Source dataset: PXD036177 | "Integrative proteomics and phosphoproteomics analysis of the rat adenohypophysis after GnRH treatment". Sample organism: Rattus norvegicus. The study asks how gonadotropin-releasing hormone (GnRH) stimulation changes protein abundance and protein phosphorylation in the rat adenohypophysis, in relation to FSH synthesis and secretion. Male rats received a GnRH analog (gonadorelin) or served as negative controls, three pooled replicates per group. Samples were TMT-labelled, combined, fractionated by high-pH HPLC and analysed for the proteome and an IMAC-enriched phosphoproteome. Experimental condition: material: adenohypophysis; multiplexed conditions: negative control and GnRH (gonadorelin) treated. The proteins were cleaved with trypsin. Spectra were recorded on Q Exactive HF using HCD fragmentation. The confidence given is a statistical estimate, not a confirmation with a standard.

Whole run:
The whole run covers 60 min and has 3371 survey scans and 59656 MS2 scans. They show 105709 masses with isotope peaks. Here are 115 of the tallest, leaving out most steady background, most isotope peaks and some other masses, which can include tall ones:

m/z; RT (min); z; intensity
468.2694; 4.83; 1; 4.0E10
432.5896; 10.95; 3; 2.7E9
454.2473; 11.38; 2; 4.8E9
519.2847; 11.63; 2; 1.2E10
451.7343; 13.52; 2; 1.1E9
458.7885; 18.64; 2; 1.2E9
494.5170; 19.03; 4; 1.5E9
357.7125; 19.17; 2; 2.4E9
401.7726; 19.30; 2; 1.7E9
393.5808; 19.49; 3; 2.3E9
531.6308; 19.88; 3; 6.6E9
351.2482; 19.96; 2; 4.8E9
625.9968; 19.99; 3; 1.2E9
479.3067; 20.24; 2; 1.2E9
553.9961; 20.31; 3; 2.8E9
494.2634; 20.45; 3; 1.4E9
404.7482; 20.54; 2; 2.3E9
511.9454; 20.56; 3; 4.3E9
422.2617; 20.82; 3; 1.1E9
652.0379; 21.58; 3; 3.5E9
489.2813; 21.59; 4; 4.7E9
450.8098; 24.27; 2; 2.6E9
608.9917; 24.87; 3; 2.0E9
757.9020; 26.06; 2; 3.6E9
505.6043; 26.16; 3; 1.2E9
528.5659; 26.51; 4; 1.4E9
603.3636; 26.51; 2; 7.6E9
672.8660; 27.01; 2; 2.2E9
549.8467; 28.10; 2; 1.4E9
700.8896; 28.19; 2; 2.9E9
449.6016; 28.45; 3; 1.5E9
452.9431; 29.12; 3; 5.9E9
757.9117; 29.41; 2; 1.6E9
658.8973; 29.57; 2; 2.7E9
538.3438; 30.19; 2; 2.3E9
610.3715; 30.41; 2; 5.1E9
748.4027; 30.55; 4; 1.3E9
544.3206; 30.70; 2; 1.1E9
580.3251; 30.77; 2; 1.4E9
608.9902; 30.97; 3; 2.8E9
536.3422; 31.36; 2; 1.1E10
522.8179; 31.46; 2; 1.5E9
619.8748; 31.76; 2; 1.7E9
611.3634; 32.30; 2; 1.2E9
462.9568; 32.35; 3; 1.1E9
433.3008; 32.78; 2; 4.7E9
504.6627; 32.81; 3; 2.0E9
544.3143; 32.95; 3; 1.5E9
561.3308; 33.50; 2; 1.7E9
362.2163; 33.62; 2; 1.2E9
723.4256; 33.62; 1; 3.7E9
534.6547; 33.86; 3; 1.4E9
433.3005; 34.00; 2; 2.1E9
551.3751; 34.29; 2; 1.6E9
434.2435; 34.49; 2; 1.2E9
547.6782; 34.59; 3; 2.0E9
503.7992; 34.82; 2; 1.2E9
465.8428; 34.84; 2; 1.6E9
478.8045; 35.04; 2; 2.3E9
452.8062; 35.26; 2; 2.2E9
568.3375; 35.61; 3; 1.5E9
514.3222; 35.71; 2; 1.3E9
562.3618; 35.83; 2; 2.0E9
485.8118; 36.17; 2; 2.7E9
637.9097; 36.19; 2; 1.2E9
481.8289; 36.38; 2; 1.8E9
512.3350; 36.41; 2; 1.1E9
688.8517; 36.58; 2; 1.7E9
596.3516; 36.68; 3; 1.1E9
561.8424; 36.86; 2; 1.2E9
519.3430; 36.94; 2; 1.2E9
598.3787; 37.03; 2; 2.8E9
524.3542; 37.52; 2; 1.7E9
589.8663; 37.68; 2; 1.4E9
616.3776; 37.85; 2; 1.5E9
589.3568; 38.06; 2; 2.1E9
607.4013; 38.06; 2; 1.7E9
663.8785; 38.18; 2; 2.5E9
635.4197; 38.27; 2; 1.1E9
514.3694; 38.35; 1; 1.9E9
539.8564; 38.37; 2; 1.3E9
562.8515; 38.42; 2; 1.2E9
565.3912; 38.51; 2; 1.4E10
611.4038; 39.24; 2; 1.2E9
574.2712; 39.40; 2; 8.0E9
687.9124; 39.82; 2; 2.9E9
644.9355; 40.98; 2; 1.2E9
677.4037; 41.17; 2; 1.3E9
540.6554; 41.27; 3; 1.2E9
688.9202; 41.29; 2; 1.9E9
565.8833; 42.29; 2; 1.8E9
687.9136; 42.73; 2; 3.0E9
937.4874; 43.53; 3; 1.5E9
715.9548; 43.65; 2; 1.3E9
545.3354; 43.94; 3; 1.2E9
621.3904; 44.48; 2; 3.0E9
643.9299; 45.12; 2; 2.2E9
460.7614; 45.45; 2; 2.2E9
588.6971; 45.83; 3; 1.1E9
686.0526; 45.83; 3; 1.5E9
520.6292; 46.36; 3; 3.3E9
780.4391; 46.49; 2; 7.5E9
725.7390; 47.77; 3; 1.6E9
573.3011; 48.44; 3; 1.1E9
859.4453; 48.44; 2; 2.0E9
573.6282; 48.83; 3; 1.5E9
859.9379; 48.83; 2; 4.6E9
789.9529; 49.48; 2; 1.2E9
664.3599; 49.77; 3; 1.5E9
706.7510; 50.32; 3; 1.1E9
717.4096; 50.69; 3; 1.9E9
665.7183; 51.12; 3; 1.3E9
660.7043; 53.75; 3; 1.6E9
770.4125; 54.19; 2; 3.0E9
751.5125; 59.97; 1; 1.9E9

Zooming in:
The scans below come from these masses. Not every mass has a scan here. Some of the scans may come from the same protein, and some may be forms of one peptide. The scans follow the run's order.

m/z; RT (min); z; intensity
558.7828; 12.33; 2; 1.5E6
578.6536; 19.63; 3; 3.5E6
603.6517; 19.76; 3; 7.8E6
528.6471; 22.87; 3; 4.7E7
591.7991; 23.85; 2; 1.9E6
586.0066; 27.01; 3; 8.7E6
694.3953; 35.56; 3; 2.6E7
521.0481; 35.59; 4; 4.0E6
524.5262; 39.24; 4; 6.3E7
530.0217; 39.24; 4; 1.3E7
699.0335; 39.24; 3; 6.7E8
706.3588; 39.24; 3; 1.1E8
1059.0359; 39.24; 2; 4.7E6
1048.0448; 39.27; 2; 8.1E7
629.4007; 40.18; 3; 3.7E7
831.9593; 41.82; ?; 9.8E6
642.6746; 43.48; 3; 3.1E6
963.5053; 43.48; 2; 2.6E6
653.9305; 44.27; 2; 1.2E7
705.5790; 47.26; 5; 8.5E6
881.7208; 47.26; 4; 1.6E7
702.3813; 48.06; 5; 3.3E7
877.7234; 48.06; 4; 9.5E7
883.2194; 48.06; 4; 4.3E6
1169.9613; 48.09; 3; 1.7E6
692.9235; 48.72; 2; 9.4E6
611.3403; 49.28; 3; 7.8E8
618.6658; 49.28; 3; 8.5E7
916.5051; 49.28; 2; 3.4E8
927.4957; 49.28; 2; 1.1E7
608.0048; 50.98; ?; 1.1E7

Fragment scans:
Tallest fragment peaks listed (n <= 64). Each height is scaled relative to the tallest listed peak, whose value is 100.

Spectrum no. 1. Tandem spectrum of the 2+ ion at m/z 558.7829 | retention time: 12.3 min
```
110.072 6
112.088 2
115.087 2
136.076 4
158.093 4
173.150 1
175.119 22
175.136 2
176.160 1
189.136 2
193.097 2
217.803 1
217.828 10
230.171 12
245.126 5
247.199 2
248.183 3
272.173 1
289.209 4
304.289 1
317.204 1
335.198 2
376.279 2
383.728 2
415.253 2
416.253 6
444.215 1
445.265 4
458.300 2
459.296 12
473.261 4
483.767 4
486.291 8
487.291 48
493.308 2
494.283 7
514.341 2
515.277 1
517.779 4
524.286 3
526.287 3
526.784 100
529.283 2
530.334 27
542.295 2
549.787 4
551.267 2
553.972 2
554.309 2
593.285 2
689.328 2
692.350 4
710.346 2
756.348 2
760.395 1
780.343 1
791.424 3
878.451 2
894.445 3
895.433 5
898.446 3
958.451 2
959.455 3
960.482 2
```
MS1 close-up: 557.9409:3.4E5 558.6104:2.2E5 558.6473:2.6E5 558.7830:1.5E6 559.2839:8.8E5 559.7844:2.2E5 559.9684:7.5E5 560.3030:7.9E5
Peak labels: 526.784 is prec-CH4SO++, 175.119 is y1+, 230.171 is intact tag, 245.126 is y2-NH3+, 289.209 is a1+, 136.076 is imm Y, 692.350 is b4-CH4SO+, 158.093 is y1-NH3+, 524.286 is y4+, 112.088 is imm R-NH3, 529.283 is b3-CH4SO+, 756.348 is b4+, 593.285 is b3+, 878.451 is b6-CH4SO+, 317.204 is b1+
Possible sequences:
  [+229.1629]-SM[+15.9949]EYVSR: 40%
From: Basic helix-loop-helix ARNT-like protein 1 (Bmal1, Q9EPW1), if the peptide is right

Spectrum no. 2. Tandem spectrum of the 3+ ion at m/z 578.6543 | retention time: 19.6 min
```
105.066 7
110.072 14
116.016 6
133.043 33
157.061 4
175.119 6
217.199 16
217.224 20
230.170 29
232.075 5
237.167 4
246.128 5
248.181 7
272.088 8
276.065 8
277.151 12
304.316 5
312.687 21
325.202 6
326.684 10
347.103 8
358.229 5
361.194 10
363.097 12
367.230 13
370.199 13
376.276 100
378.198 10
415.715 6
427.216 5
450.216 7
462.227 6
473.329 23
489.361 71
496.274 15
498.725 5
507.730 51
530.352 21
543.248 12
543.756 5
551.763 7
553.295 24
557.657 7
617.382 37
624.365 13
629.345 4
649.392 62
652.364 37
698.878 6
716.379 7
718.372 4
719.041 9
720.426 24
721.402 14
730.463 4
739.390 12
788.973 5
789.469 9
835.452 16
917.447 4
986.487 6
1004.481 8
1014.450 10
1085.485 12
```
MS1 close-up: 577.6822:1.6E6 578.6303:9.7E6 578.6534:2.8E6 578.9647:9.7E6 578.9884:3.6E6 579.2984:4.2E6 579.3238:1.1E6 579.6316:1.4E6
Peak labels: 376.276 is y1+, 617.382 is y4+, 230.170 is intact tag, 473.329 is y2+, 530.352 is y3+, 1004.481 is b10+, 716.379 is b6+, 358.229 is b2+, 237.167 is y2++, 917.447 is b9+, 629.345 is b5+, 730.463 is y5+
Possible sequences:
  [+229.1629]-GAPSSSGGSSISGPK[+229.1629]: 99%
From: Serine/threonine-protein kinase DCLK2 (Dclk2, Q5MPA9)
Further peaks fit a co-eluting peptide: [+229.1629]-HEGVSC[+57.0215]DAC[+57.0215]LK[+229.1629] (3+, m/z 578.63): 489.361 is y2+, 496.274 is b2+, 553.295 is b3+, 649.392 is y3+, 652.364 is b4+, 720.426 is y4+, 739.390 is b5+, 835.452 is y5+, 1014.450 is b7+, 1085.485 is b8+

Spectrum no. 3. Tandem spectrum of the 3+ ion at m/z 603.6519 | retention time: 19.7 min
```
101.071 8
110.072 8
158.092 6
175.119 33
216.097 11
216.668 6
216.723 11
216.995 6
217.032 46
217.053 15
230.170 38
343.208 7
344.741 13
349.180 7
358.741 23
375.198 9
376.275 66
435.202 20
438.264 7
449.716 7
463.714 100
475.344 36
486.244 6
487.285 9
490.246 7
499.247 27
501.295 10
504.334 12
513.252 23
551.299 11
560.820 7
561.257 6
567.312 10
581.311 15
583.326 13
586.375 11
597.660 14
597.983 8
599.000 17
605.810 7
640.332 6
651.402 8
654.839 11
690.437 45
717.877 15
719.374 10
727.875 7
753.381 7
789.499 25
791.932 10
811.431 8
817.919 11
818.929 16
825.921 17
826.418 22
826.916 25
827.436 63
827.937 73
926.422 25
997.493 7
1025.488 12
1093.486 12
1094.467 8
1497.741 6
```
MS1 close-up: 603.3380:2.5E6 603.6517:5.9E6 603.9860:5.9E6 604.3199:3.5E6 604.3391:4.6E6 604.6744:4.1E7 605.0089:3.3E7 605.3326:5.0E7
Peak labels: 230.170 is intact tag, 175.119 is y1+, 358.741 is b2++, 717.877 is b8++, 1093.486 is y9+, 817.919 is b10++, 375.198 is y3+, 487.285 is b4++, 101.071 is imm Q, 597.983 is prec-NH3+++, 560.820 is b5++, 753.381 is b9++, 561.257 is y5+, 158.092 is y1-NH3+
Possible sequences:
  [+229.1629]-K[+229.1629]EPC[+57.0215]FQGEAER: 90%
From: CMP-N-acetylneuraminate-beta-galactosamide-alpha-2,3-sialyltransferase 4 (St3gal4, P61131)

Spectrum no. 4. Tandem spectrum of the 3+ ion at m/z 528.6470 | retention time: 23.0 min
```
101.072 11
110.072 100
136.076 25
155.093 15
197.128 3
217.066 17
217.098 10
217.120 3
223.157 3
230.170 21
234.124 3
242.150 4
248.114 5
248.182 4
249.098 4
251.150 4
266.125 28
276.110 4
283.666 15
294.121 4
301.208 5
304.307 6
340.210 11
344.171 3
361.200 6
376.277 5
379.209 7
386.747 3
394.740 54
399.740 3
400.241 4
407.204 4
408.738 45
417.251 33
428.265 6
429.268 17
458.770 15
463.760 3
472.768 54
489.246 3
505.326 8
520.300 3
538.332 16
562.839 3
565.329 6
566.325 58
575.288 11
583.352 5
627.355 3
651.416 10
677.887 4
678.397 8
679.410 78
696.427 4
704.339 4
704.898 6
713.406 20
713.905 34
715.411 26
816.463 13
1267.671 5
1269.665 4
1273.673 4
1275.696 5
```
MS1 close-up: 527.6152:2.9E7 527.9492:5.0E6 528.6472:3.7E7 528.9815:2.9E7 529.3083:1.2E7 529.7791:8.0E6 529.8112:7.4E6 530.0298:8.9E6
Peak labels: 230.170 is intact tag, 575.288 is b3+, 505.326 is y4++, 376.277 is y1+, 704.339 is b4+, 627.355 is y6++, 562.839 is y5++
Possible sequences:
  [+229.1629]-TEDEFK[+229.1629]K[+229.1629]: 90%
From: Protein disulfide-isomerase A3 (Pdia3, P11598)

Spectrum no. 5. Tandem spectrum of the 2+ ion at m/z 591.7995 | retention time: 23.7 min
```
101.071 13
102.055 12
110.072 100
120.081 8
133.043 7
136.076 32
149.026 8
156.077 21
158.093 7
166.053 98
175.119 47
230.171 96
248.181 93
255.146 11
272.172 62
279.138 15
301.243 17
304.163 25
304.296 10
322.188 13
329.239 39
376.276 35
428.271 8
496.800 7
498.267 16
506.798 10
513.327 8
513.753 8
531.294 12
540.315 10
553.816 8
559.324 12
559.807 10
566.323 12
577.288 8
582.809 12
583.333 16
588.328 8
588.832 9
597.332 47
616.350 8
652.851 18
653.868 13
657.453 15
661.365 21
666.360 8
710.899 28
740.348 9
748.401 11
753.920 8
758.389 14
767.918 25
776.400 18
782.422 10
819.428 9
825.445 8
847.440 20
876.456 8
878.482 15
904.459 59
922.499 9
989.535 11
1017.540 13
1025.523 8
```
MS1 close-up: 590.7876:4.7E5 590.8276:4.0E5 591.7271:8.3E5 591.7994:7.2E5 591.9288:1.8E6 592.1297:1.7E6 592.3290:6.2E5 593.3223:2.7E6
Peak labels: 166.053 is y1+, 230.171 is intact tag, 904.459 is b8+, 329.239 is b1+, 847.440 is b7+, 776.400 is b6+, 301.243 is a1+, 279.138 is y2+, 758.389 is b6-H2O+, 1017.540 is b9+, 102.055 is y1-CH4SO+, 531.294 is b3+, 748.401 is a6+
Possible sequences:
  [+229.1629]-VSDTGSAGLM[+15.9949]: 99%
From: Protein disulfide-isomerase A3 (Pdia3, P11598)

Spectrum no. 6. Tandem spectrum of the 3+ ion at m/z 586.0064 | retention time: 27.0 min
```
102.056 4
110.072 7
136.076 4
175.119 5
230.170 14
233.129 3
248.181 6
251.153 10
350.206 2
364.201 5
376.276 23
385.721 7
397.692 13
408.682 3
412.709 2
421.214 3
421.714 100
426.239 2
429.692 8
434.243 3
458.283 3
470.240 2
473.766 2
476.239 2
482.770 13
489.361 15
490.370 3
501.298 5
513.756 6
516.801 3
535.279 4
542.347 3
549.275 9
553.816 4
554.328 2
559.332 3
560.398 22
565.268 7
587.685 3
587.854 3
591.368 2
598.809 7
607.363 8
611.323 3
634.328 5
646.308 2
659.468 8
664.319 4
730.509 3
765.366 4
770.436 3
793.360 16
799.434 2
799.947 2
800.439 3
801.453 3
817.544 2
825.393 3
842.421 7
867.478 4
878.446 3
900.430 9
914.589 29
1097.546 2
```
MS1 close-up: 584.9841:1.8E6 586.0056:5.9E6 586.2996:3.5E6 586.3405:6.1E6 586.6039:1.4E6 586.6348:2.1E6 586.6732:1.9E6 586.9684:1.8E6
Peak labels: 421.714 is b5++, 914.589 is y7+, 376.276 is y1+, 560.398 is y3+, 489.361 is y2+, 230.170 is intact tag, 251.153 is b2++, 549.275 is b8++, 659.468 is y4+, 842.421 is b5+, 598.809 is b9++, 513.756 is b7++, 501.298 is b2+, 634.328 is b10++, 364.201 is b4++, 102.056 is imm E, 730.509 is y5+, 825.393 is b5-NH3+, 1097.546 is b8+, 470.240 is b6++, 412.709 is b5-H2O++, 426.239 is int. PSAVA
Possible sequences:
  [+229.1629]-RDPEDPSAVALK[+229.1629]: 99%
From: Phosphatidylinositol 4-kinase beta (Pi4kb, O08561)

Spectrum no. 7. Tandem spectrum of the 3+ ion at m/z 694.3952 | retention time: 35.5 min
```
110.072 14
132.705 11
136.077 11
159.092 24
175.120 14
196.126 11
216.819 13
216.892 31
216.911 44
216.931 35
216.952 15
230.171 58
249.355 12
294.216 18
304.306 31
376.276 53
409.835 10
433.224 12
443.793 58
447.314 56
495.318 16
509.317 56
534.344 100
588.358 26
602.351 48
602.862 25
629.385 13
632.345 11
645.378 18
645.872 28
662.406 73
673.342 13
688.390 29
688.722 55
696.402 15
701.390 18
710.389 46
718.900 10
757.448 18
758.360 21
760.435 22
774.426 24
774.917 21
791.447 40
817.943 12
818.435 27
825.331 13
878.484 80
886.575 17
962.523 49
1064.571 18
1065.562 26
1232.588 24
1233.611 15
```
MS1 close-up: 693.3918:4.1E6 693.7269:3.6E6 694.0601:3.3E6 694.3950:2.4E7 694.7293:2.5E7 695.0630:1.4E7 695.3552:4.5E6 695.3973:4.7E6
Peak labels: 534.344 is y3+, 878.484 is y6+, 662.406 is y4+, 230.171 is intact tag, 443.793 is b4++, 447.314 is y2+, 509.317 is b5++, 688.722 is prec-NH3+++, 376.276 is y1+, 602.351 is b6++, 710.389 is b8++, 791.447 is y5+, 688.390 is prec-H2O+++, 645.872 is b7++, 774.426 is b9++, 159.092 is imm W, 645.378 is y4-NH3+, 1064.571 is y7+, 294.216 is b1++, 701.390 is b8-H2O++, 886.575 is b4+, 817.943 is b10++
Possible sequences:
  [+229.1629]-K[+229.1629]LGEMWSEQSAK[+229.1629]: 99%
From: High mobility group protein B2 (Hmgb2, P52925)

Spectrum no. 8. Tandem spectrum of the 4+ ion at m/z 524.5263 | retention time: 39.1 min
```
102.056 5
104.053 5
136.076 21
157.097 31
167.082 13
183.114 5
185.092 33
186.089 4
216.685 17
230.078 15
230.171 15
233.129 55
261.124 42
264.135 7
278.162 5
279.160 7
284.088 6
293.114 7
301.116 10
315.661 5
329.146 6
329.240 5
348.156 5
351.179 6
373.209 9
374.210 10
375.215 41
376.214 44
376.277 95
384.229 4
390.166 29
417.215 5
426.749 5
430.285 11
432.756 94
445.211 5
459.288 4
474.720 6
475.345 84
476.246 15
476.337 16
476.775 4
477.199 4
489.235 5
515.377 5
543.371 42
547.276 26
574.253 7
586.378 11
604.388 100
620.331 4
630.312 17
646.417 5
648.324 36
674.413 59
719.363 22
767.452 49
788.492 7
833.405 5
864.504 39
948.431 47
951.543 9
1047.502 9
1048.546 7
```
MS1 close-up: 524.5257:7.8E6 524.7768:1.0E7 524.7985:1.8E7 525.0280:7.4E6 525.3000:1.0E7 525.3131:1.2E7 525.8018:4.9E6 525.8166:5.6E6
Peak labels: 604.388 is y3+, 376.277 is y1+, 432.756 is y5++, 475.345 is y2+, 233.129 is int. PY-CO, 767.452 is y4+, 948.431 is b7+, 261.124 is int. PY, 864.504 is y5+, 648.324 is b4+, 185.092 is int. PS, 157.097 is int. PS-CO, 390.166 is int. PYE, 547.276 is b3+, 719.363 is b5+, 136.076 is imm Y, 630.312 is b4-H2O+, 230.171 is intact tag, 230.078 is int. ND, 167.082 is int. PS-H2O, 586.378 is y3-H2O+, 301.116 is int. AND, 951.543 is y6+, 1047.502 is b8+, 293.114 is int. YE, 574.253 is int. PSPYE, 329.146 is int. NDV, 104.053 is imm M, 489.235 is int. PYEV, 102.056 is imm E, 445.211 is int. PSPY, 833.405 is b6+, 348.156 is int. SPY, 186.089 is int. AN, 477.199 is int. SPYE, 620.331 is a4+, 384.229 is y4++
Possible sequences:
  [+229.1629]-MDATANDVPSPYEVK[+229.1629]: 99%
From: Protein disulfide-isomerase A3 (Pdia3, P11598)

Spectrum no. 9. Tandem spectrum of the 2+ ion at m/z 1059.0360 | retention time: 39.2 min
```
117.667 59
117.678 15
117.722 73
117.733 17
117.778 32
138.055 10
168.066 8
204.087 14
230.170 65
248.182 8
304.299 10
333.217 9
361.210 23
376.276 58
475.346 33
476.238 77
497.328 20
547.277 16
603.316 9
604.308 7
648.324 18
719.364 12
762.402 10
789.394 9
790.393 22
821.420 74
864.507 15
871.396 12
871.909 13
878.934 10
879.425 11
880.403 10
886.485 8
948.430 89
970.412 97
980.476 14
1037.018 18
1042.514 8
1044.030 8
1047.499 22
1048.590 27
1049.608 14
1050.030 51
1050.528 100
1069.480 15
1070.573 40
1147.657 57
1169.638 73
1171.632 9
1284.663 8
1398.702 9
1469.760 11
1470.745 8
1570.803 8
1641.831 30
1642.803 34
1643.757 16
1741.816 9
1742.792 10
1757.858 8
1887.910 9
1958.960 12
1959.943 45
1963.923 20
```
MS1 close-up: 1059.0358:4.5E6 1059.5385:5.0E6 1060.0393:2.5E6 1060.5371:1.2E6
Relative to scan 8, the neutral mass is about 21.98 Da heavier. The peaks in common include that scan's b3+, b4+, b5+, y1+, y2+ and y5+. Moved by the same mass: scan 8's b7+ to 970.412, b8+ to 1069.480.
Peak labels: 1050.528 is prec-NH3++, 970.412 is b7+, 476.238 is b2+, 821.420 is y13++, 230.170 is intact tag, 376.276 is y1+, 1147.657 is y8+, 1050.030 is prec-H2O++, 475.346 is y2+, 1641.831 is y13+, 1048.590 is y7+, 361.210 is b1+, 648.324 is b4+, 547.277 is b3+, 1069.480 is b8+, 864.507 is y5+, 719.364 is b5+, 1469.760 is y11+, 878.934 is y14++, 333.217 is a1+, 1398.702 is y10+, 1570.803 is y12+, 1284.663 is y9+
Possible sequences:
  [+229.1629]-MDATANDVPSPYEVK[+229.1629] and a sodium ion in place of a proton (+21.982 Da), position not fixed by the fragments: 90%
From: Protein disulfide-isomerase A3 (Pdia3, P11598)

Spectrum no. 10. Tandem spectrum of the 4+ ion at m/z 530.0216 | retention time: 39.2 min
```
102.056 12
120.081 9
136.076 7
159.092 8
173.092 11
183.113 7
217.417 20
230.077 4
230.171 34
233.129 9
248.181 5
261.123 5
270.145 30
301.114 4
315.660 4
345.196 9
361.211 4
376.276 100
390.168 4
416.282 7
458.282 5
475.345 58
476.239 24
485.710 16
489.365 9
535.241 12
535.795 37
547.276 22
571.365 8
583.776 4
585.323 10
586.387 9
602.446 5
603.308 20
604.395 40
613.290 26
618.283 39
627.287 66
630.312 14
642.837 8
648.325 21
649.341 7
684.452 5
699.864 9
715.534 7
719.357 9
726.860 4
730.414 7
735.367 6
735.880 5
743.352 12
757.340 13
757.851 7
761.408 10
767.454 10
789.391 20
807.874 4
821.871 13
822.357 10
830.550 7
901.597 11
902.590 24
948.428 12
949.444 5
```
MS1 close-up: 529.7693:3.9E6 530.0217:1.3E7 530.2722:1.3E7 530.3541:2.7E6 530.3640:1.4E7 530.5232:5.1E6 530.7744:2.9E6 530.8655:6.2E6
Same neutral mass and time as scan 9, whose b2+, b3+, b4+, b5+ and y2+ are here too. So it is probably the same peptide, although on its own this scan gives no match.
Peak labels: no assignments
Possible sequences: not identified

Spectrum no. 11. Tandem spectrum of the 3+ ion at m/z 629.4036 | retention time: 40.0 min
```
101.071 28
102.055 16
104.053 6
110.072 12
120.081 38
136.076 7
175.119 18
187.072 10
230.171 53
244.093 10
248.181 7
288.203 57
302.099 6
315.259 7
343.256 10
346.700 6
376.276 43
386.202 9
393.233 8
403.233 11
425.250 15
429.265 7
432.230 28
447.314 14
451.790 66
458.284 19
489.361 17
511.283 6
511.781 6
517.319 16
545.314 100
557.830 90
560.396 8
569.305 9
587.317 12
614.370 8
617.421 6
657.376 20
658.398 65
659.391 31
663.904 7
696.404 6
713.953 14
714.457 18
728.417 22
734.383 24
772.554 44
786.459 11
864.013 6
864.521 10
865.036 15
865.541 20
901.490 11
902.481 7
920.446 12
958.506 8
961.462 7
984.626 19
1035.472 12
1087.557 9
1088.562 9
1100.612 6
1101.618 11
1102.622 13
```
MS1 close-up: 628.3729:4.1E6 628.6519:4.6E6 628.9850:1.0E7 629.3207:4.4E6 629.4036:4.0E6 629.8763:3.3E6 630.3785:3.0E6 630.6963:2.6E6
Peak labels: 557.830 is b6++, 451.790 is b4++, 230.171 is intact tag, 772.554 is y5+, 376.276 is y1+, 657.376 is int. SK[+229.1629]DP, 984.626 is y7+, 447.314 is y2+, 343.256 is b1+, 560.396 is y3+, 614.370 is b7++, 663.904 is b8++, 315.259 is a1+
Possible sequences:
  [+229.1629]-LSK[+229.1629]DPN[+0.9840]IVIAK[+229.1629]: 98%
From: Protein disulfide-isomerase A3 (Pdia3, P11598)

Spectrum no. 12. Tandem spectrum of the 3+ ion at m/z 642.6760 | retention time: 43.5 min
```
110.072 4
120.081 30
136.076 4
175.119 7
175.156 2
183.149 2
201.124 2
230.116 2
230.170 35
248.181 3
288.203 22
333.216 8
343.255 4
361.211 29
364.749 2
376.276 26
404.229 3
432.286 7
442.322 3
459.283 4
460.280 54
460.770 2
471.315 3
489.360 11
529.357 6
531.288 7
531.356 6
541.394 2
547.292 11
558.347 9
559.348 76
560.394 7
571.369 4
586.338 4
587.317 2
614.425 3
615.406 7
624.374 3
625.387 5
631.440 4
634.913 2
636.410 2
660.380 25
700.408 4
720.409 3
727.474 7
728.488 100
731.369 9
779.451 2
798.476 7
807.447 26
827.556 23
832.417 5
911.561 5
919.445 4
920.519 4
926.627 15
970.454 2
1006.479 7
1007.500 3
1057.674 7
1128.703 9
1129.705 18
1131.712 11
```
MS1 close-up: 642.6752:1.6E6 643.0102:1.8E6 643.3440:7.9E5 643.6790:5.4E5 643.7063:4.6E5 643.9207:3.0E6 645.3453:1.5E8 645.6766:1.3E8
Peak labels: 230.170 is intact tag, 120.081 is imm F, 807.447 is b5+, 660.380 is b4+, 288.203 is y2+, 547.292 is b3+, 731.369 is y7+, 531.288 is y5+, 175.119 is y1+, 1006.479 is y10+, 832.417 is y8+, 919.445 is y9+, 779.451 is a5+
Possible sequences:
  [+229.1629]-TSEIFLSSTAEGADLR: 99%
From: K Homology domain-containing protein (Ankhd1, A0ABK0LAD1)

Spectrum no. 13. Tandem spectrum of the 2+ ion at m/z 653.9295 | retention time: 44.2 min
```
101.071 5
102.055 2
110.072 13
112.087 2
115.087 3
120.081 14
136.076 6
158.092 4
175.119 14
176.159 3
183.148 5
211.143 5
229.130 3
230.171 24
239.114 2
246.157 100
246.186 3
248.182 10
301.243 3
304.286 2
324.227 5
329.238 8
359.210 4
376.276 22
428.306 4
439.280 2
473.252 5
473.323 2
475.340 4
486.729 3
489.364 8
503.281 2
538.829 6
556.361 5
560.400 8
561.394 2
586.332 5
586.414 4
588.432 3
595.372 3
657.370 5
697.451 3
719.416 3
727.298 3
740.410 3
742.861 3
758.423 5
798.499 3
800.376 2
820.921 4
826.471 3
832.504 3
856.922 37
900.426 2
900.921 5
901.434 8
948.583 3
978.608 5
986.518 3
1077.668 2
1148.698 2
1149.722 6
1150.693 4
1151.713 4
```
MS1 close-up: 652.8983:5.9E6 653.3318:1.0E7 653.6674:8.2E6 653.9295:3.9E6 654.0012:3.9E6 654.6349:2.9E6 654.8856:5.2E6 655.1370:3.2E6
Peak labels: 376.276 is y1+, 329.238 is b1+, 136.076 is imm Y, 978.608 is y6+, 556.361 is b3+, 101.071 is imm Q, 475.340 is y2+, 428.306 is b2+, 832.504 is b5+, 301.243 is a1+, 719.416 is b4+, 588.432 is y3+
Possible sequences:
  [+229.1629]-VVQYLVK[+229.1629]: 90%
From: K Homology domain-containing protein (Ankhd1, A0ABK0LAD1)

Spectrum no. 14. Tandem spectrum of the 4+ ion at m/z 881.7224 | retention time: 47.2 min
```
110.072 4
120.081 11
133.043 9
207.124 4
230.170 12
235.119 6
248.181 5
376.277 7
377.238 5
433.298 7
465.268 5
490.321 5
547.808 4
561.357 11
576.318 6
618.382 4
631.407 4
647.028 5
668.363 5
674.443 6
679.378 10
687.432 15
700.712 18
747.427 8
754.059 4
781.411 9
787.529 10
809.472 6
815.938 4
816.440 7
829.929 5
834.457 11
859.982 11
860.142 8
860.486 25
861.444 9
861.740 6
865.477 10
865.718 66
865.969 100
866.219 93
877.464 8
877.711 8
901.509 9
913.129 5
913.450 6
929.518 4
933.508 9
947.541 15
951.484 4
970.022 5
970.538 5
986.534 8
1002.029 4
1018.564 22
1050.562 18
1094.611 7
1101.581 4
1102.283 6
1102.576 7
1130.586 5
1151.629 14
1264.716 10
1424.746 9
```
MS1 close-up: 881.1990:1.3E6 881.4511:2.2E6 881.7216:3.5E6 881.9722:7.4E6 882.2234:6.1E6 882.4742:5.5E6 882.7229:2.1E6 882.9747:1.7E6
Peak labels: 865.969 is prec-CH4SO++++ M+1, 866.219 is prec-CH4SO++++ M+2, 865.718 is prec-CH4SO++++, 1018.564 is y14-CH4SO++, 1050.562 is y14++, 700.712 is y14+++, 687.432 is y8++, 947.541 is b6+, 1151.629 is b8+, 230.170 is intact tag, 834.457 is b5+, 859.982 is y11++, 120.081 is imm F, 561.357 is y3+, 1264.716 is b9+, 787.529 is y5+, 133.043 is imm C(cam), 901.509 is y12-CH4SO++, 1424.746 is b10+, 933.508 is y12++, 747.427 is b4+, 877.464 is prec-NH3++++, 877.711 is prec-NH3++++ M+1, 433.298 is y2+, 1094.611 is b7+, 816.440 is b5-H2O+, 376.277 is y1+, 809.472 is y10++, 674.443 is y4+, 668.363 is y13+++, 829.929 is b12++, 377.238 is b1+, 490.321 is b2+, 913.129 is b19+++, 1130.586 is y15++, 618.382 is b3+, 1002.029 is y13++, 754.059 is y15+++, 110.072 is imm H
Possible sequences:
  [+229.1629]-FIQESIFGLC[+57.0215]PHM[+15.9949]TEDNK[+229.1629]DLIQGK[+229.1629]: 99%
From: Protein disulfide-isomerase A3 (Pdia3, P11598)

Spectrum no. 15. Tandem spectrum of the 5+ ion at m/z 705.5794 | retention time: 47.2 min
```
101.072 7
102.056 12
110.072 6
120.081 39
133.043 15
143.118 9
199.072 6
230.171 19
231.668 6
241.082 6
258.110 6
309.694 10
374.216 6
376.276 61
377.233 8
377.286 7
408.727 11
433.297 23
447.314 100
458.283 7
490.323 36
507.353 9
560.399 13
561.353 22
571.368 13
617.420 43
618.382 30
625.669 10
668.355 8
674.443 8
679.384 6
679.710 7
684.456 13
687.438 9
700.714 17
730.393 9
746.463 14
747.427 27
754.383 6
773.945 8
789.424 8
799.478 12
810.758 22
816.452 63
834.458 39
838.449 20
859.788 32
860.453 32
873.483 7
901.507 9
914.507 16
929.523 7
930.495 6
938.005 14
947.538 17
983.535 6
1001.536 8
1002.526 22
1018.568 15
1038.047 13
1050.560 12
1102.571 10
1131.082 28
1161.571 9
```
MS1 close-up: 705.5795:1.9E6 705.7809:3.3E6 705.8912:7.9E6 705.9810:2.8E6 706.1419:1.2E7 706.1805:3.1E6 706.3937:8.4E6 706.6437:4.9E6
Same neutral mass as scan 14, in a different charge state and at about the same time. The peaks in common include scan 14's y1+, y2+, y3+, y4+, y8++, y13+++, y14++ and y14+++.
Peak labels: 816.452 is b5-H2O+, 376.276 is y1+, 120.081 is imm F, 834.458 is b5+, 490.323 is b2+, 859.788 is y18+++, 618.382 is b3+, 747.427 is b4+, 433.297 is y2+, 561.353 is y3+, 810.758 is y17+++, 230.171 is intact tag, 700.714 is y14+++, 947.538 is b6+, 133.043 is imm C(cam), 1018.568 is y14-CH4SO++, 102.056 is imm E, 1050.560 is y14++, 730.393 is b4-NH3+, 687.438 is y8++, 668.355 is y13+++, 377.233 is b1+, 674.443 is y4+, 101.072 is imm Q, 929.523 is b6-H2O+, 110.072 is imm H, 258.110 is int. QE
Possible sequences:
  [+229.1629]-FIQESIFGLC[+57.0215]PHM[+15.9949]TEDNK[+229.1629]DLIQGK[+229.1629]: 99%
From: Protein disulfide-isomerase A3 (Pdia3, P11598)
Further peaks fit a co-eluting peptide: [+229.1629]-IDLLDDSC[+57.0215]IK[+229.1629]NEEAEGLAK[+229.1629] (4+, m/z 705.89): 447.314 is y2+, 458.283 is b2+, 560.399 is y3+, 571.368 is b3+, 617.420 is y4+, 746.463 is y5+, 799.478 is b5+, 914.507 is b6+, 1001.536 is b7+, 1161.571 is b8+

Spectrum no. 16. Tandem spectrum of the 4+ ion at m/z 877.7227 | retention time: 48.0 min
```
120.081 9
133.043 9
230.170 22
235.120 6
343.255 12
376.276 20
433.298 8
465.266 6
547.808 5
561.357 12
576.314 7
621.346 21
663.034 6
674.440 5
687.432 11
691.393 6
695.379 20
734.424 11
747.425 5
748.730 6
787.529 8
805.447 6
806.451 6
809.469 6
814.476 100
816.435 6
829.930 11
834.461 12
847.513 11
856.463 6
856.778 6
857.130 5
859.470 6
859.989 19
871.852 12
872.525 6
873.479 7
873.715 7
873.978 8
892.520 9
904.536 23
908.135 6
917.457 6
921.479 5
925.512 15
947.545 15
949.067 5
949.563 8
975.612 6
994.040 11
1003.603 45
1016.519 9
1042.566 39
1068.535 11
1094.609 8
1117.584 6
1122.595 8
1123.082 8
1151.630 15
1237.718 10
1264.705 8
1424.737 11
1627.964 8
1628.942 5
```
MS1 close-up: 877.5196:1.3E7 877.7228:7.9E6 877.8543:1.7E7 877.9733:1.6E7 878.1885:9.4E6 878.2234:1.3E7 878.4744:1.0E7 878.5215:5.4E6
Relative to scan 14, the neutral mass is about 16.00 Da lighter. Shared peaks include that scan's y1+, y2+, y3+, y4+, y5+, y8++, y10++ and y11++. Moved by the same mass, divided by the ion's charge: that scan's y12++ to 925.512, y13++ to 994.040, y13+++ to 663.034, y14++ to 1042.566, y14+++ to 695.379.
Peak labels: 1042.566 is y14++, 230.170 is intact tag, 695.379 is y14+++, 376.276 is y1+, 859.989 is y11++, 925.512 is y12++, 1151.630 is b8+, 947.545 is b6+, 834.461 is b5+, 561.357 is y3+, 994.040 is y13++, 829.930 is b12++, 1424.737 is b10+, 687.432 is y8++, 120.081 is imm F, 133.043 is imm C(cam), 1264.705 is b9+, 1094.609 is b7+, 1122.595 is y15++, 787.529 is y5+, 433.298 is y2+, 663.034 is y13+++, 809.469 is y10++, 816.435 is b5-H2O+, 748.730 is y15+++, 674.440 is y4+, 747.425 is b4+
Possible sequences:
  [+229.1629]-FIQESIFGLC[+57.0215]PHMTEDNK[+229.1629]DLIQGK[+229.1629]: 99%
From: Protein disulfide-isomerase A3 (Pdia3, P11598)
Further peaks fit a co-eluting peptide: [+229.1629]-LYDILGVPPGASENELK[+229.1629]K[+229.1629] (3+, m/z 877.52): 621.346 is b3+, 847.513 is b5+, 904.536 is b6+, 1003.603 is b7+

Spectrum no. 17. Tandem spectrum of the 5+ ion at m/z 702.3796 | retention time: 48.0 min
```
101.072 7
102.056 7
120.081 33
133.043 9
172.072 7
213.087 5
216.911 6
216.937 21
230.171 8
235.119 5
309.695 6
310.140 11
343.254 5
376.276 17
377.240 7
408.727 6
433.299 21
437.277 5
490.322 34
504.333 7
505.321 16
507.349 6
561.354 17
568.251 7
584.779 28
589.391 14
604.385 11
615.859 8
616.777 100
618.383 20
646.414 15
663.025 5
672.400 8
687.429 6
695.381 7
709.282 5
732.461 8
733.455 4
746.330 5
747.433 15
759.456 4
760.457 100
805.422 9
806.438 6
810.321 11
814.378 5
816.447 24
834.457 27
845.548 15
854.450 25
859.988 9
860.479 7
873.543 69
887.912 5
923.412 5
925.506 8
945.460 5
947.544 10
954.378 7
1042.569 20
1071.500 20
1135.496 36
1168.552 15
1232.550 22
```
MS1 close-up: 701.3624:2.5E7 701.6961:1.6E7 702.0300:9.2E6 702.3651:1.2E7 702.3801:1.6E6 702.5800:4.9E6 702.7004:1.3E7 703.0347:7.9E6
Same neutral mass as scan 16, at another charge and at about the same time. Recurring here: scan 16's y2+, y3+, y8++, y11++, y12++, y13+++, y14++ and y14+++.
Peak labels: 490.322 is b2+, 120.081 is imm F, 834.457 is b5+, 854.450 is y18+++, 816.447 is b5-H2O+, 433.299 is y2+, 1042.569 is y14++, 618.383 is b3+, 376.276 is y1+, 561.354 is y3+, 747.433 is b4+, 947.544 is b6+, 859.988 is y11++, 805.422 is y17+++, 133.043 is imm C(cam), 925.506 is y12++, 230.171 is intact tag, 377.240 is b1+, 101.072 is imm Q, 102.056 is imm E, 695.381 is y14+++, 687.429 is y8++, 663.025 is y13+++
Possible sequences:
  [+229.1629]-FIQESIFGLC[+57.0215]PHMTEDNK[+229.1629]DLIQGK[+229.1629]: 99%
From: Protein disulfide-isomerase A3 (Pdia3, P11598)

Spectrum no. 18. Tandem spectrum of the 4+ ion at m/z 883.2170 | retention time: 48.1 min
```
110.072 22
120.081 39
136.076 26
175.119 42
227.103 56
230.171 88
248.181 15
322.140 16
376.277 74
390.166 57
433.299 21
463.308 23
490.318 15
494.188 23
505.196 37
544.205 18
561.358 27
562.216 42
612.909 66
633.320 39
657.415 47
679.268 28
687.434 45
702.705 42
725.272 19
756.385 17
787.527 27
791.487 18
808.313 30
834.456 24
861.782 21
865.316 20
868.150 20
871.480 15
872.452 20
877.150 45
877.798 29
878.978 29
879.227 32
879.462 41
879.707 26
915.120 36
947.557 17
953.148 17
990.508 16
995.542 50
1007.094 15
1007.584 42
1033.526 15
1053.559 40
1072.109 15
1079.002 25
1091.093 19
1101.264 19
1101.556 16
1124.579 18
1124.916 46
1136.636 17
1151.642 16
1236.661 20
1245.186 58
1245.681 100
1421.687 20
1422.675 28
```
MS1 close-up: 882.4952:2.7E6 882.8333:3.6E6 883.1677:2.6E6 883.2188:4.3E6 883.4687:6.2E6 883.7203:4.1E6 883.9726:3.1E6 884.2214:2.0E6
Peak labels: 230.171 is intact tag, 376.277 is y1+, 657.415 is y4-NH3+, 687.434 is y8++, 702.705 is y14+++, 1053.559 is y14++, 120.081 is imm F, 915.120 is b19+++, 787.527 is y5+, 561.358 is y3+, 1079.002 is b16++, 834.456 is b5+, 110.072 is imm H, 861.782 is y18+++, 433.299 is y2+, 1124.579 is y15-H2O++, 947.557 is b6+, 1151.642 is b8+, 990.508 is b21+++, 490.318 is b2+
Possible sequences:
  [+229.1629]-FIQESIFGLC[+57.0215]PHMTEDNK[+229.1629]DLIQGK[+229.1629] plus a sodium ion in place of a proton (+21.982 Da), site not determined: 40%
From: Protein disulfide-isomerase A3 (Pdia3, P11598), if the peptide is right

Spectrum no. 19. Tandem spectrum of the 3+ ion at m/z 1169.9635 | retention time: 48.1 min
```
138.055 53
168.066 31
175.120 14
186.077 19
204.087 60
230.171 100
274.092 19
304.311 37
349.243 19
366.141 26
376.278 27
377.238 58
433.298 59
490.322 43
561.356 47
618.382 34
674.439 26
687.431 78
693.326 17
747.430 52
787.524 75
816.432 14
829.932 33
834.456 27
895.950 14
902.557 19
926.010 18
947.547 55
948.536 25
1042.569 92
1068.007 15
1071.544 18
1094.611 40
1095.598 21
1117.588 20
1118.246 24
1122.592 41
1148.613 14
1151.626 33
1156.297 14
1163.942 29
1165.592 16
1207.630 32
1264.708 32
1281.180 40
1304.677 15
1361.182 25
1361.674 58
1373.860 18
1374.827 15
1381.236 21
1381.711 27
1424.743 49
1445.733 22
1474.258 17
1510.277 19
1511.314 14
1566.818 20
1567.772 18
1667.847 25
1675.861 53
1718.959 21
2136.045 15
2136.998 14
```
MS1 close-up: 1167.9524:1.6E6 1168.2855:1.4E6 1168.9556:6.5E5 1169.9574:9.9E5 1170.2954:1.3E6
The same neutral mass as scan 16, in a different charge state and at about the same time. Recurring here: scan 16's y1+, y2+, y3+, y4+, y5+, y8++, y14++ and y15++.
Peak labels: 230.171 is intact tag, 1042.569 is y14++, 687.431 is y8++, 787.524 is y5+, 433.298 is y2+, 1361.674 is b19++ M+1, 377.238 is b1+, 947.547 is b6+, 747.430 is b4+, 1424.743 is b10+, 561.356 is y3+, 490.322 is b2+, 1122.592 is y15++, 1094.611 is b7+, 1281.180 is y18++, 618.382 is b3+, 1151.626 is b8+, 829.932 is b12++, 1264.708 is b9+, 1207.630 is y17++, 1163.942 is prec-H2O+++, 376.278 is y1+, 834.456 is b5+, 674.439 is y4+, 1361.182 is b19++, 1445.733 is y21++, 1718.959 is y11+, 1381.236 is y20++, 1566.818 is b23++, 349.243 is a1+, 902.557 is y6+, 1373.860 is y8+, 1474.258 is b21++, 1068.007 is b16++, 816.432 is b5-H2O+
Possible sequences:
  [+229.1629]-FIQESIFGLC[+57.0215]PHMTEDNK[+229.1629]DLIQGK[+229.1629]: 99%
From: Protein disulfide-isomerase A3 (Pdia3, P11598)

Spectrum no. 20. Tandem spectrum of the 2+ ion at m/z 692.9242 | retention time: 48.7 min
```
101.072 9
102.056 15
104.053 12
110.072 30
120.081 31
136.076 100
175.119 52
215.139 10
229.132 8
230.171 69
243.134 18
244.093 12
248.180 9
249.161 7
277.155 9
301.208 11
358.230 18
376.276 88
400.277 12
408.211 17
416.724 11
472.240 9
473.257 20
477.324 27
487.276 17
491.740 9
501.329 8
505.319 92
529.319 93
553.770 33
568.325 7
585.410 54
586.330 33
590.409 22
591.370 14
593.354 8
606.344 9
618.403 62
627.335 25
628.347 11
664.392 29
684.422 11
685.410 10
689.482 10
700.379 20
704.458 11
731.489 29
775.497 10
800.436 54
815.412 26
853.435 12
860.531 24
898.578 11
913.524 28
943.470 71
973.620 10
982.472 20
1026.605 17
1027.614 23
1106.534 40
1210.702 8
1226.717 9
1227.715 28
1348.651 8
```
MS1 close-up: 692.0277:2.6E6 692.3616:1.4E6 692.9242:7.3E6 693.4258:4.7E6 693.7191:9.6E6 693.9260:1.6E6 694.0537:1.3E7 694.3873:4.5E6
Peak labels: 230.171 is intact tag, 800.436 is b5+, 585.410 is y5+, 175.119 is y1+, 913.524 is b6+, 1027.614 is y9+, 358.230 is b1+, 1026.605 is b7+, 487.276 is b2+, 102.056 is imm E, 898.578 is y8+, 685.410 is b4+, 101.072 is imm Q, 229.132 is y2-NH3+, 568.325 is b3-H2O+
Possible sequences:
  [+229.1629]-QEVVDLLLAR: 99%
From: K Homology domain-containing protein (Ankhd1, A0ABK0LAD1)
Further peaks fit a co-eluting peptide: [+229.1629]-DQLNDQYLELLEK[+229.1629] (3+, m/z 693.72): 376.276 is y1+, 473.257 is b2+, 505.319 is y2+, 618.403 is y3+, 700.379 is b4+, 731.489 is y4+, 815.412 is b5+, 860.531 is y5+, 943.470 is b6+, 973.620 is y6+, 1106.534 is b7+

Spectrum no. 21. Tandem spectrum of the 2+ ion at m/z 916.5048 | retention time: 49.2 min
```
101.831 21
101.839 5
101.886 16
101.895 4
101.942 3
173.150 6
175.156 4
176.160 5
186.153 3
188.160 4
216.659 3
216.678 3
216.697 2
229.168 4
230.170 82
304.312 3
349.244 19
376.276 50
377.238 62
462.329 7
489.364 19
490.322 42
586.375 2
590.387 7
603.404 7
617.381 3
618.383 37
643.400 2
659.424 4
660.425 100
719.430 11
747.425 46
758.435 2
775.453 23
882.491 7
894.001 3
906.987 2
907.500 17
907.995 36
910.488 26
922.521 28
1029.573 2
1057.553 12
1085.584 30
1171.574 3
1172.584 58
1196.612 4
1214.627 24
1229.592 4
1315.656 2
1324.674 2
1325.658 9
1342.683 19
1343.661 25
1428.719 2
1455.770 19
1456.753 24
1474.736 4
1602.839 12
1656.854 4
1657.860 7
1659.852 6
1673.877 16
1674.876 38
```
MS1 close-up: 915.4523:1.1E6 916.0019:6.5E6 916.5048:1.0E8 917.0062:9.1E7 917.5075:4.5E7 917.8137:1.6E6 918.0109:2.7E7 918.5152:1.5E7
Peak labels: 660.425 is y4+, 230.170 is intact tag, 377.238 is b1+, 1172.584 is b7+, 376.276 is y1+, 747.425 is b4+, 490.322 is b2+, 618.383 is b3+, 907.995 is prec-NH3++, 1085.584 is y7+, 922.521 is y6+, 910.488 is b5+, 1214.627 is y8+, 775.453 is y5+, 1342.683 is y9+, 349.244 is a1+, 489.364 is y2+, 1455.770 is y10+, 907.500 is prec-H2O++, 1057.553 is b6+, 719.430 is a4+, 462.329 is a2+, 590.387 is a3+, 603.404 is y3+, 882.491 is a5+, 1196.612 is y8-H2O+, 586.375 is y3-NH3+, 1324.674 is y9-H2O+, 643.400 is y4-NH3+
Possible sequences:
  [+229.1629]-FLQEYFDGNLK[+229.1629]: 99%
From: Protein disulfide-isomerase A3 (Pdia3, P11598)

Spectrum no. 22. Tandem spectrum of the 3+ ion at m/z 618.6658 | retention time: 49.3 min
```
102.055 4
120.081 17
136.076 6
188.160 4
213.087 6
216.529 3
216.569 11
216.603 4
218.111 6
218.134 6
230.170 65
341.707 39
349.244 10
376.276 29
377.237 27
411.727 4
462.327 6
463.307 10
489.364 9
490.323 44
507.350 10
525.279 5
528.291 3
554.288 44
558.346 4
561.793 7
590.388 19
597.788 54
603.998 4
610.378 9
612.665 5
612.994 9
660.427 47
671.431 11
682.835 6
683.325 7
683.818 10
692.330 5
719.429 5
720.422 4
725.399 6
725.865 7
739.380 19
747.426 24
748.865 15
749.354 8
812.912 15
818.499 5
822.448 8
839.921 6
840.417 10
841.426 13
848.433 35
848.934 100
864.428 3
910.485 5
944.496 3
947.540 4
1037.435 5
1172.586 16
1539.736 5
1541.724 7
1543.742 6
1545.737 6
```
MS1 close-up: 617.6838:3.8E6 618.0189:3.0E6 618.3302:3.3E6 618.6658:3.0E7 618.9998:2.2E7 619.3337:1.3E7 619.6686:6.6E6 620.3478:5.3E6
Against scan 21, the neutral mass is about 21.98 Da heavier. Shared peaks include that scan's b1+, b2+, b4+, b5+, y1+, y2+ and y4+. Moved by the same mass: scan 21's y6+ to 944.496.
Peak labels: 230.170 is intact tag, 660.427 is y4+, 490.323 is b2+, 554.288 is y7++, 376.276 is y1+, 377.237 is b1+, 747.426 is b4+, 590.388 is a3+, 739.380 is y10++, 120.081 is imm F, 349.244 is a1+, 612.994 is prec-NH3+++, 489.364 is y2+, 136.076 is imm Y, 462.327 is a2+, 682.835 is y9++, 719.429 is a4+, 910.485 is b5+, 612.665 is prec-H2O+++, 102.055 is imm E, 944.496 is y6+
Possible sequences:
  [+229.1629]-FLQEYFDGNLK[+229.1629] plus a sodium ion in place of a proton (+21.982 Da), site not determined: 90%
From: Protein disulfide-isomerase A3 (Pdia3, P11598)

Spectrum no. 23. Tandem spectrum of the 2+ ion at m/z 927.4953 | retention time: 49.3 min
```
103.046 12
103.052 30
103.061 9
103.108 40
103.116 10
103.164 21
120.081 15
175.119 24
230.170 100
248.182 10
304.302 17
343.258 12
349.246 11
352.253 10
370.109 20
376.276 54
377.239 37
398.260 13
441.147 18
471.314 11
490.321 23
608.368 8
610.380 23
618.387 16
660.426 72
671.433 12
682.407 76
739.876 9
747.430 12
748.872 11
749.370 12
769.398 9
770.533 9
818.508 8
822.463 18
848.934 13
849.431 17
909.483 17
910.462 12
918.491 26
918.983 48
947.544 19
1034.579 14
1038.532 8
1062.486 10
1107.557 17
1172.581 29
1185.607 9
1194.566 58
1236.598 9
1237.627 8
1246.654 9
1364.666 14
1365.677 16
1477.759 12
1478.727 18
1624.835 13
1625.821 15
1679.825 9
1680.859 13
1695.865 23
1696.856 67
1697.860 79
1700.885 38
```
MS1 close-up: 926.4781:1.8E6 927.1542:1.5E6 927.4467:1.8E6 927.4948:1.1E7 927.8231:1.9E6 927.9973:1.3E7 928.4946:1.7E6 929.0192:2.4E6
Same neutral mass as scan 22, at another charge and at about the same time. Shared peaks include that scan's b1+, b2+, b4+, y1+ and y4+.
Peak labels: 230.170 is intact tag, 660.426 is y4+, 1194.566 is b7+, 376.276 is y1+, 918.983 is prec-NH3++, 377.239 is b1+, 918.491 is prec-H2O++, 490.321 is b2+, 1478.727 is b10+, 1107.557 is y7+, 618.387 is b3+, 1365.677 is y9+ M+1, 120.081 is imm F, 1364.666 is y9+, 747.430 is b4+, 1477.759 is y10+, 349.246 is a1+, 1236.598 is y8+
Possible sequences:
  [+229.1629]-FLQEYFDGNLK[+229.1629] with a sodium ion in place of a proton (+21.982 Da) (unlocalised): 90%
From: Protein disulfide-isomerase A3 (Pdia3, P11598)

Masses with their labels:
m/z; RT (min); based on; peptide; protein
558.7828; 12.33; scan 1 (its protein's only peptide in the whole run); [+229.1629]-SM[+15.9949]EYVSR (only a guess); Bmal1, if the peptide is right (rests on one peptide)
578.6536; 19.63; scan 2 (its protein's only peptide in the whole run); [+229.1629]-GAPSSSGGSSISGPK[+229.1629]; Dclk2 (rests on one peptide)
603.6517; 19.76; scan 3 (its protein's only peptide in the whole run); [+229.1629]-K[+229.1629]EPC[+57.0215]FQGEAER; St3gal4 (rests on one peptide)
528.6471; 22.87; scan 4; [+229.1629]-TEDEFK[+229.1629]K[+229.1629]; Pdia3
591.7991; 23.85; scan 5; [+229.1629]-VSDTGSAGLM[+15.9949]; Pdia3
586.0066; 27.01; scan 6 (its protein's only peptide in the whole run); [+229.1629]-RDPEDPSAVALK[+229.1629]; Pi4kb (rests on one peptide)
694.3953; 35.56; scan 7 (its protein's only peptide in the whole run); [+229.1629]-K[+229.1629]LGEMWSEQSAK[+229.1629]; Hmgb2 (rests on one peptide)
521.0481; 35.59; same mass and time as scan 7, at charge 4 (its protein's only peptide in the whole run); [+229.1629]-K[+229.1629]LGEMWSEQSAK[+229.1629]; Hmgb2 (rests on one peptide)
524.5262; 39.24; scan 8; [+229.1629]-MDATANDVPSPYEVK[+229.1629]; Pdia3
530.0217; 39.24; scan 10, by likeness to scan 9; [+229.1629]-MDATANDVPSPYEVK[+229.1629], carrying a sodium ion in place of a proton (+21.982 Da) at an undetermined site; Pdia3
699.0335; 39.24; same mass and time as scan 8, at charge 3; [+229.1629]-MDATANDVPSPYEVK[+229.1629]; Pdia3
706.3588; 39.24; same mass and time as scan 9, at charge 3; [+229.1629]-MDATANDVPSPYEVK[+229.1629] + a sodium ion in place of a proton (+21.982 Da) (site open); Pdia3
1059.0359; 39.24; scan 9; [+229.1629]-MDATANDVPSPYEVK[+229.1629] and a sodium ion in place of a proton (+21.982 Da), position not fixed by the fragments; Pdia3
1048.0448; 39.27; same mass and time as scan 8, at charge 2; [+229.1629]-MDATANDVPSPYEVK[+229.1629]; Pdia3
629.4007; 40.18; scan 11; [+229.1629]-LSK[+229.1629]DPN[+0.9840]IVIAK[+229.1629]; Pdia3
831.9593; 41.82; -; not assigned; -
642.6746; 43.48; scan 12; [+229.1629]-TSEIFLSSTAEGADLR; Ankhd1
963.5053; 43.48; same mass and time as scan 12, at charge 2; [+229.1629]-TSEIFLSSTAEGADLR; Ankhd1
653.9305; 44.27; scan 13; [+229.1629]-VVQYLVK[+229.1629]; Ankhd1
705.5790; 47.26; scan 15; [+229.1629]-FIQESIFGLC[+57.0215]PHM[+15.9949]TEDNK[+229.1629]DLIQGK[+229.1629]; Pdia3
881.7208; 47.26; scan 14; [+229.1629]-FIQESIFGLC[+57.0215]PHM[+15.9949]TEDNK[+229.1629]DLIQGK[+229.1629]; Pdia3
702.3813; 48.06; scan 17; [+229.1629]-FIQESIFGLC[+57.0215]PHMTEDNK[+229.1629]DLIQGK[+229.1629]; Pdia3
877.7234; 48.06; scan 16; [+229.1629]-FIQESIFGLC[+57.0215]PHMTEDNK[+229.1629]DLIQGK[+229.1629]; Pdia3
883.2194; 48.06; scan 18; [+229.1629]-FIQESIFGLC[+57.0215]PHMTEDNK[+229.1629]DLIQGK[+229.1629] and a sodium ion in place of a proton (+21.982 Da), position not fixed by the fragments (only a guess); Pdia3, if the peptide is right
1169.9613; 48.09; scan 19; [+229.1629]-FIQESIFGLC[+57.0215]PHMTEDNK[+229.1629]DLIQGK[+229.1629]; Pdia3
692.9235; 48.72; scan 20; [+229.1629]-QEVVDLLLAR; Ankhd1
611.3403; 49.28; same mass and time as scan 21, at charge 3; [+229.1629]-FLQEYFDGNLK[+229.1629]; Pdia3
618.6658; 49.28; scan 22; [+229.1629]-FLQEYFDGNLK[+229.1629], carrying a sodium ion in place of a proton (+21.982 Da) at an undetermined site; Pdia3
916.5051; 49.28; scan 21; [+229.1629]-FLQEYFDGNLK[+229.1629]; Pdia3
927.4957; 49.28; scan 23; [+229.1629]-FLQEYFDGNLK[+229.1629] with a sodium ion in place of a proton (+21.982 Da); the site is not settled; Pdia3
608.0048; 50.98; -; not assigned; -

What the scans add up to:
- Scans 4, 5, 8, 9, 11, 14, 15, 16, 17, 19, 21, 22 and 23: 6 peptides of Protein disulfide-isomerase A3 (Pdia3, P11598). These scans cover residues 39-48, 141-147, 235-258, 352-362 and 423-448 of its 505 residues. Scan 18 may belong here too.
- Scans 12, 13 and 20: 3 peptides of K Homology domain-containing protein (Ankhd1, A0ABK0LAD1). These scans cover residues 114-129, 1127-1136 and 1365-1371 of its 2540 residues.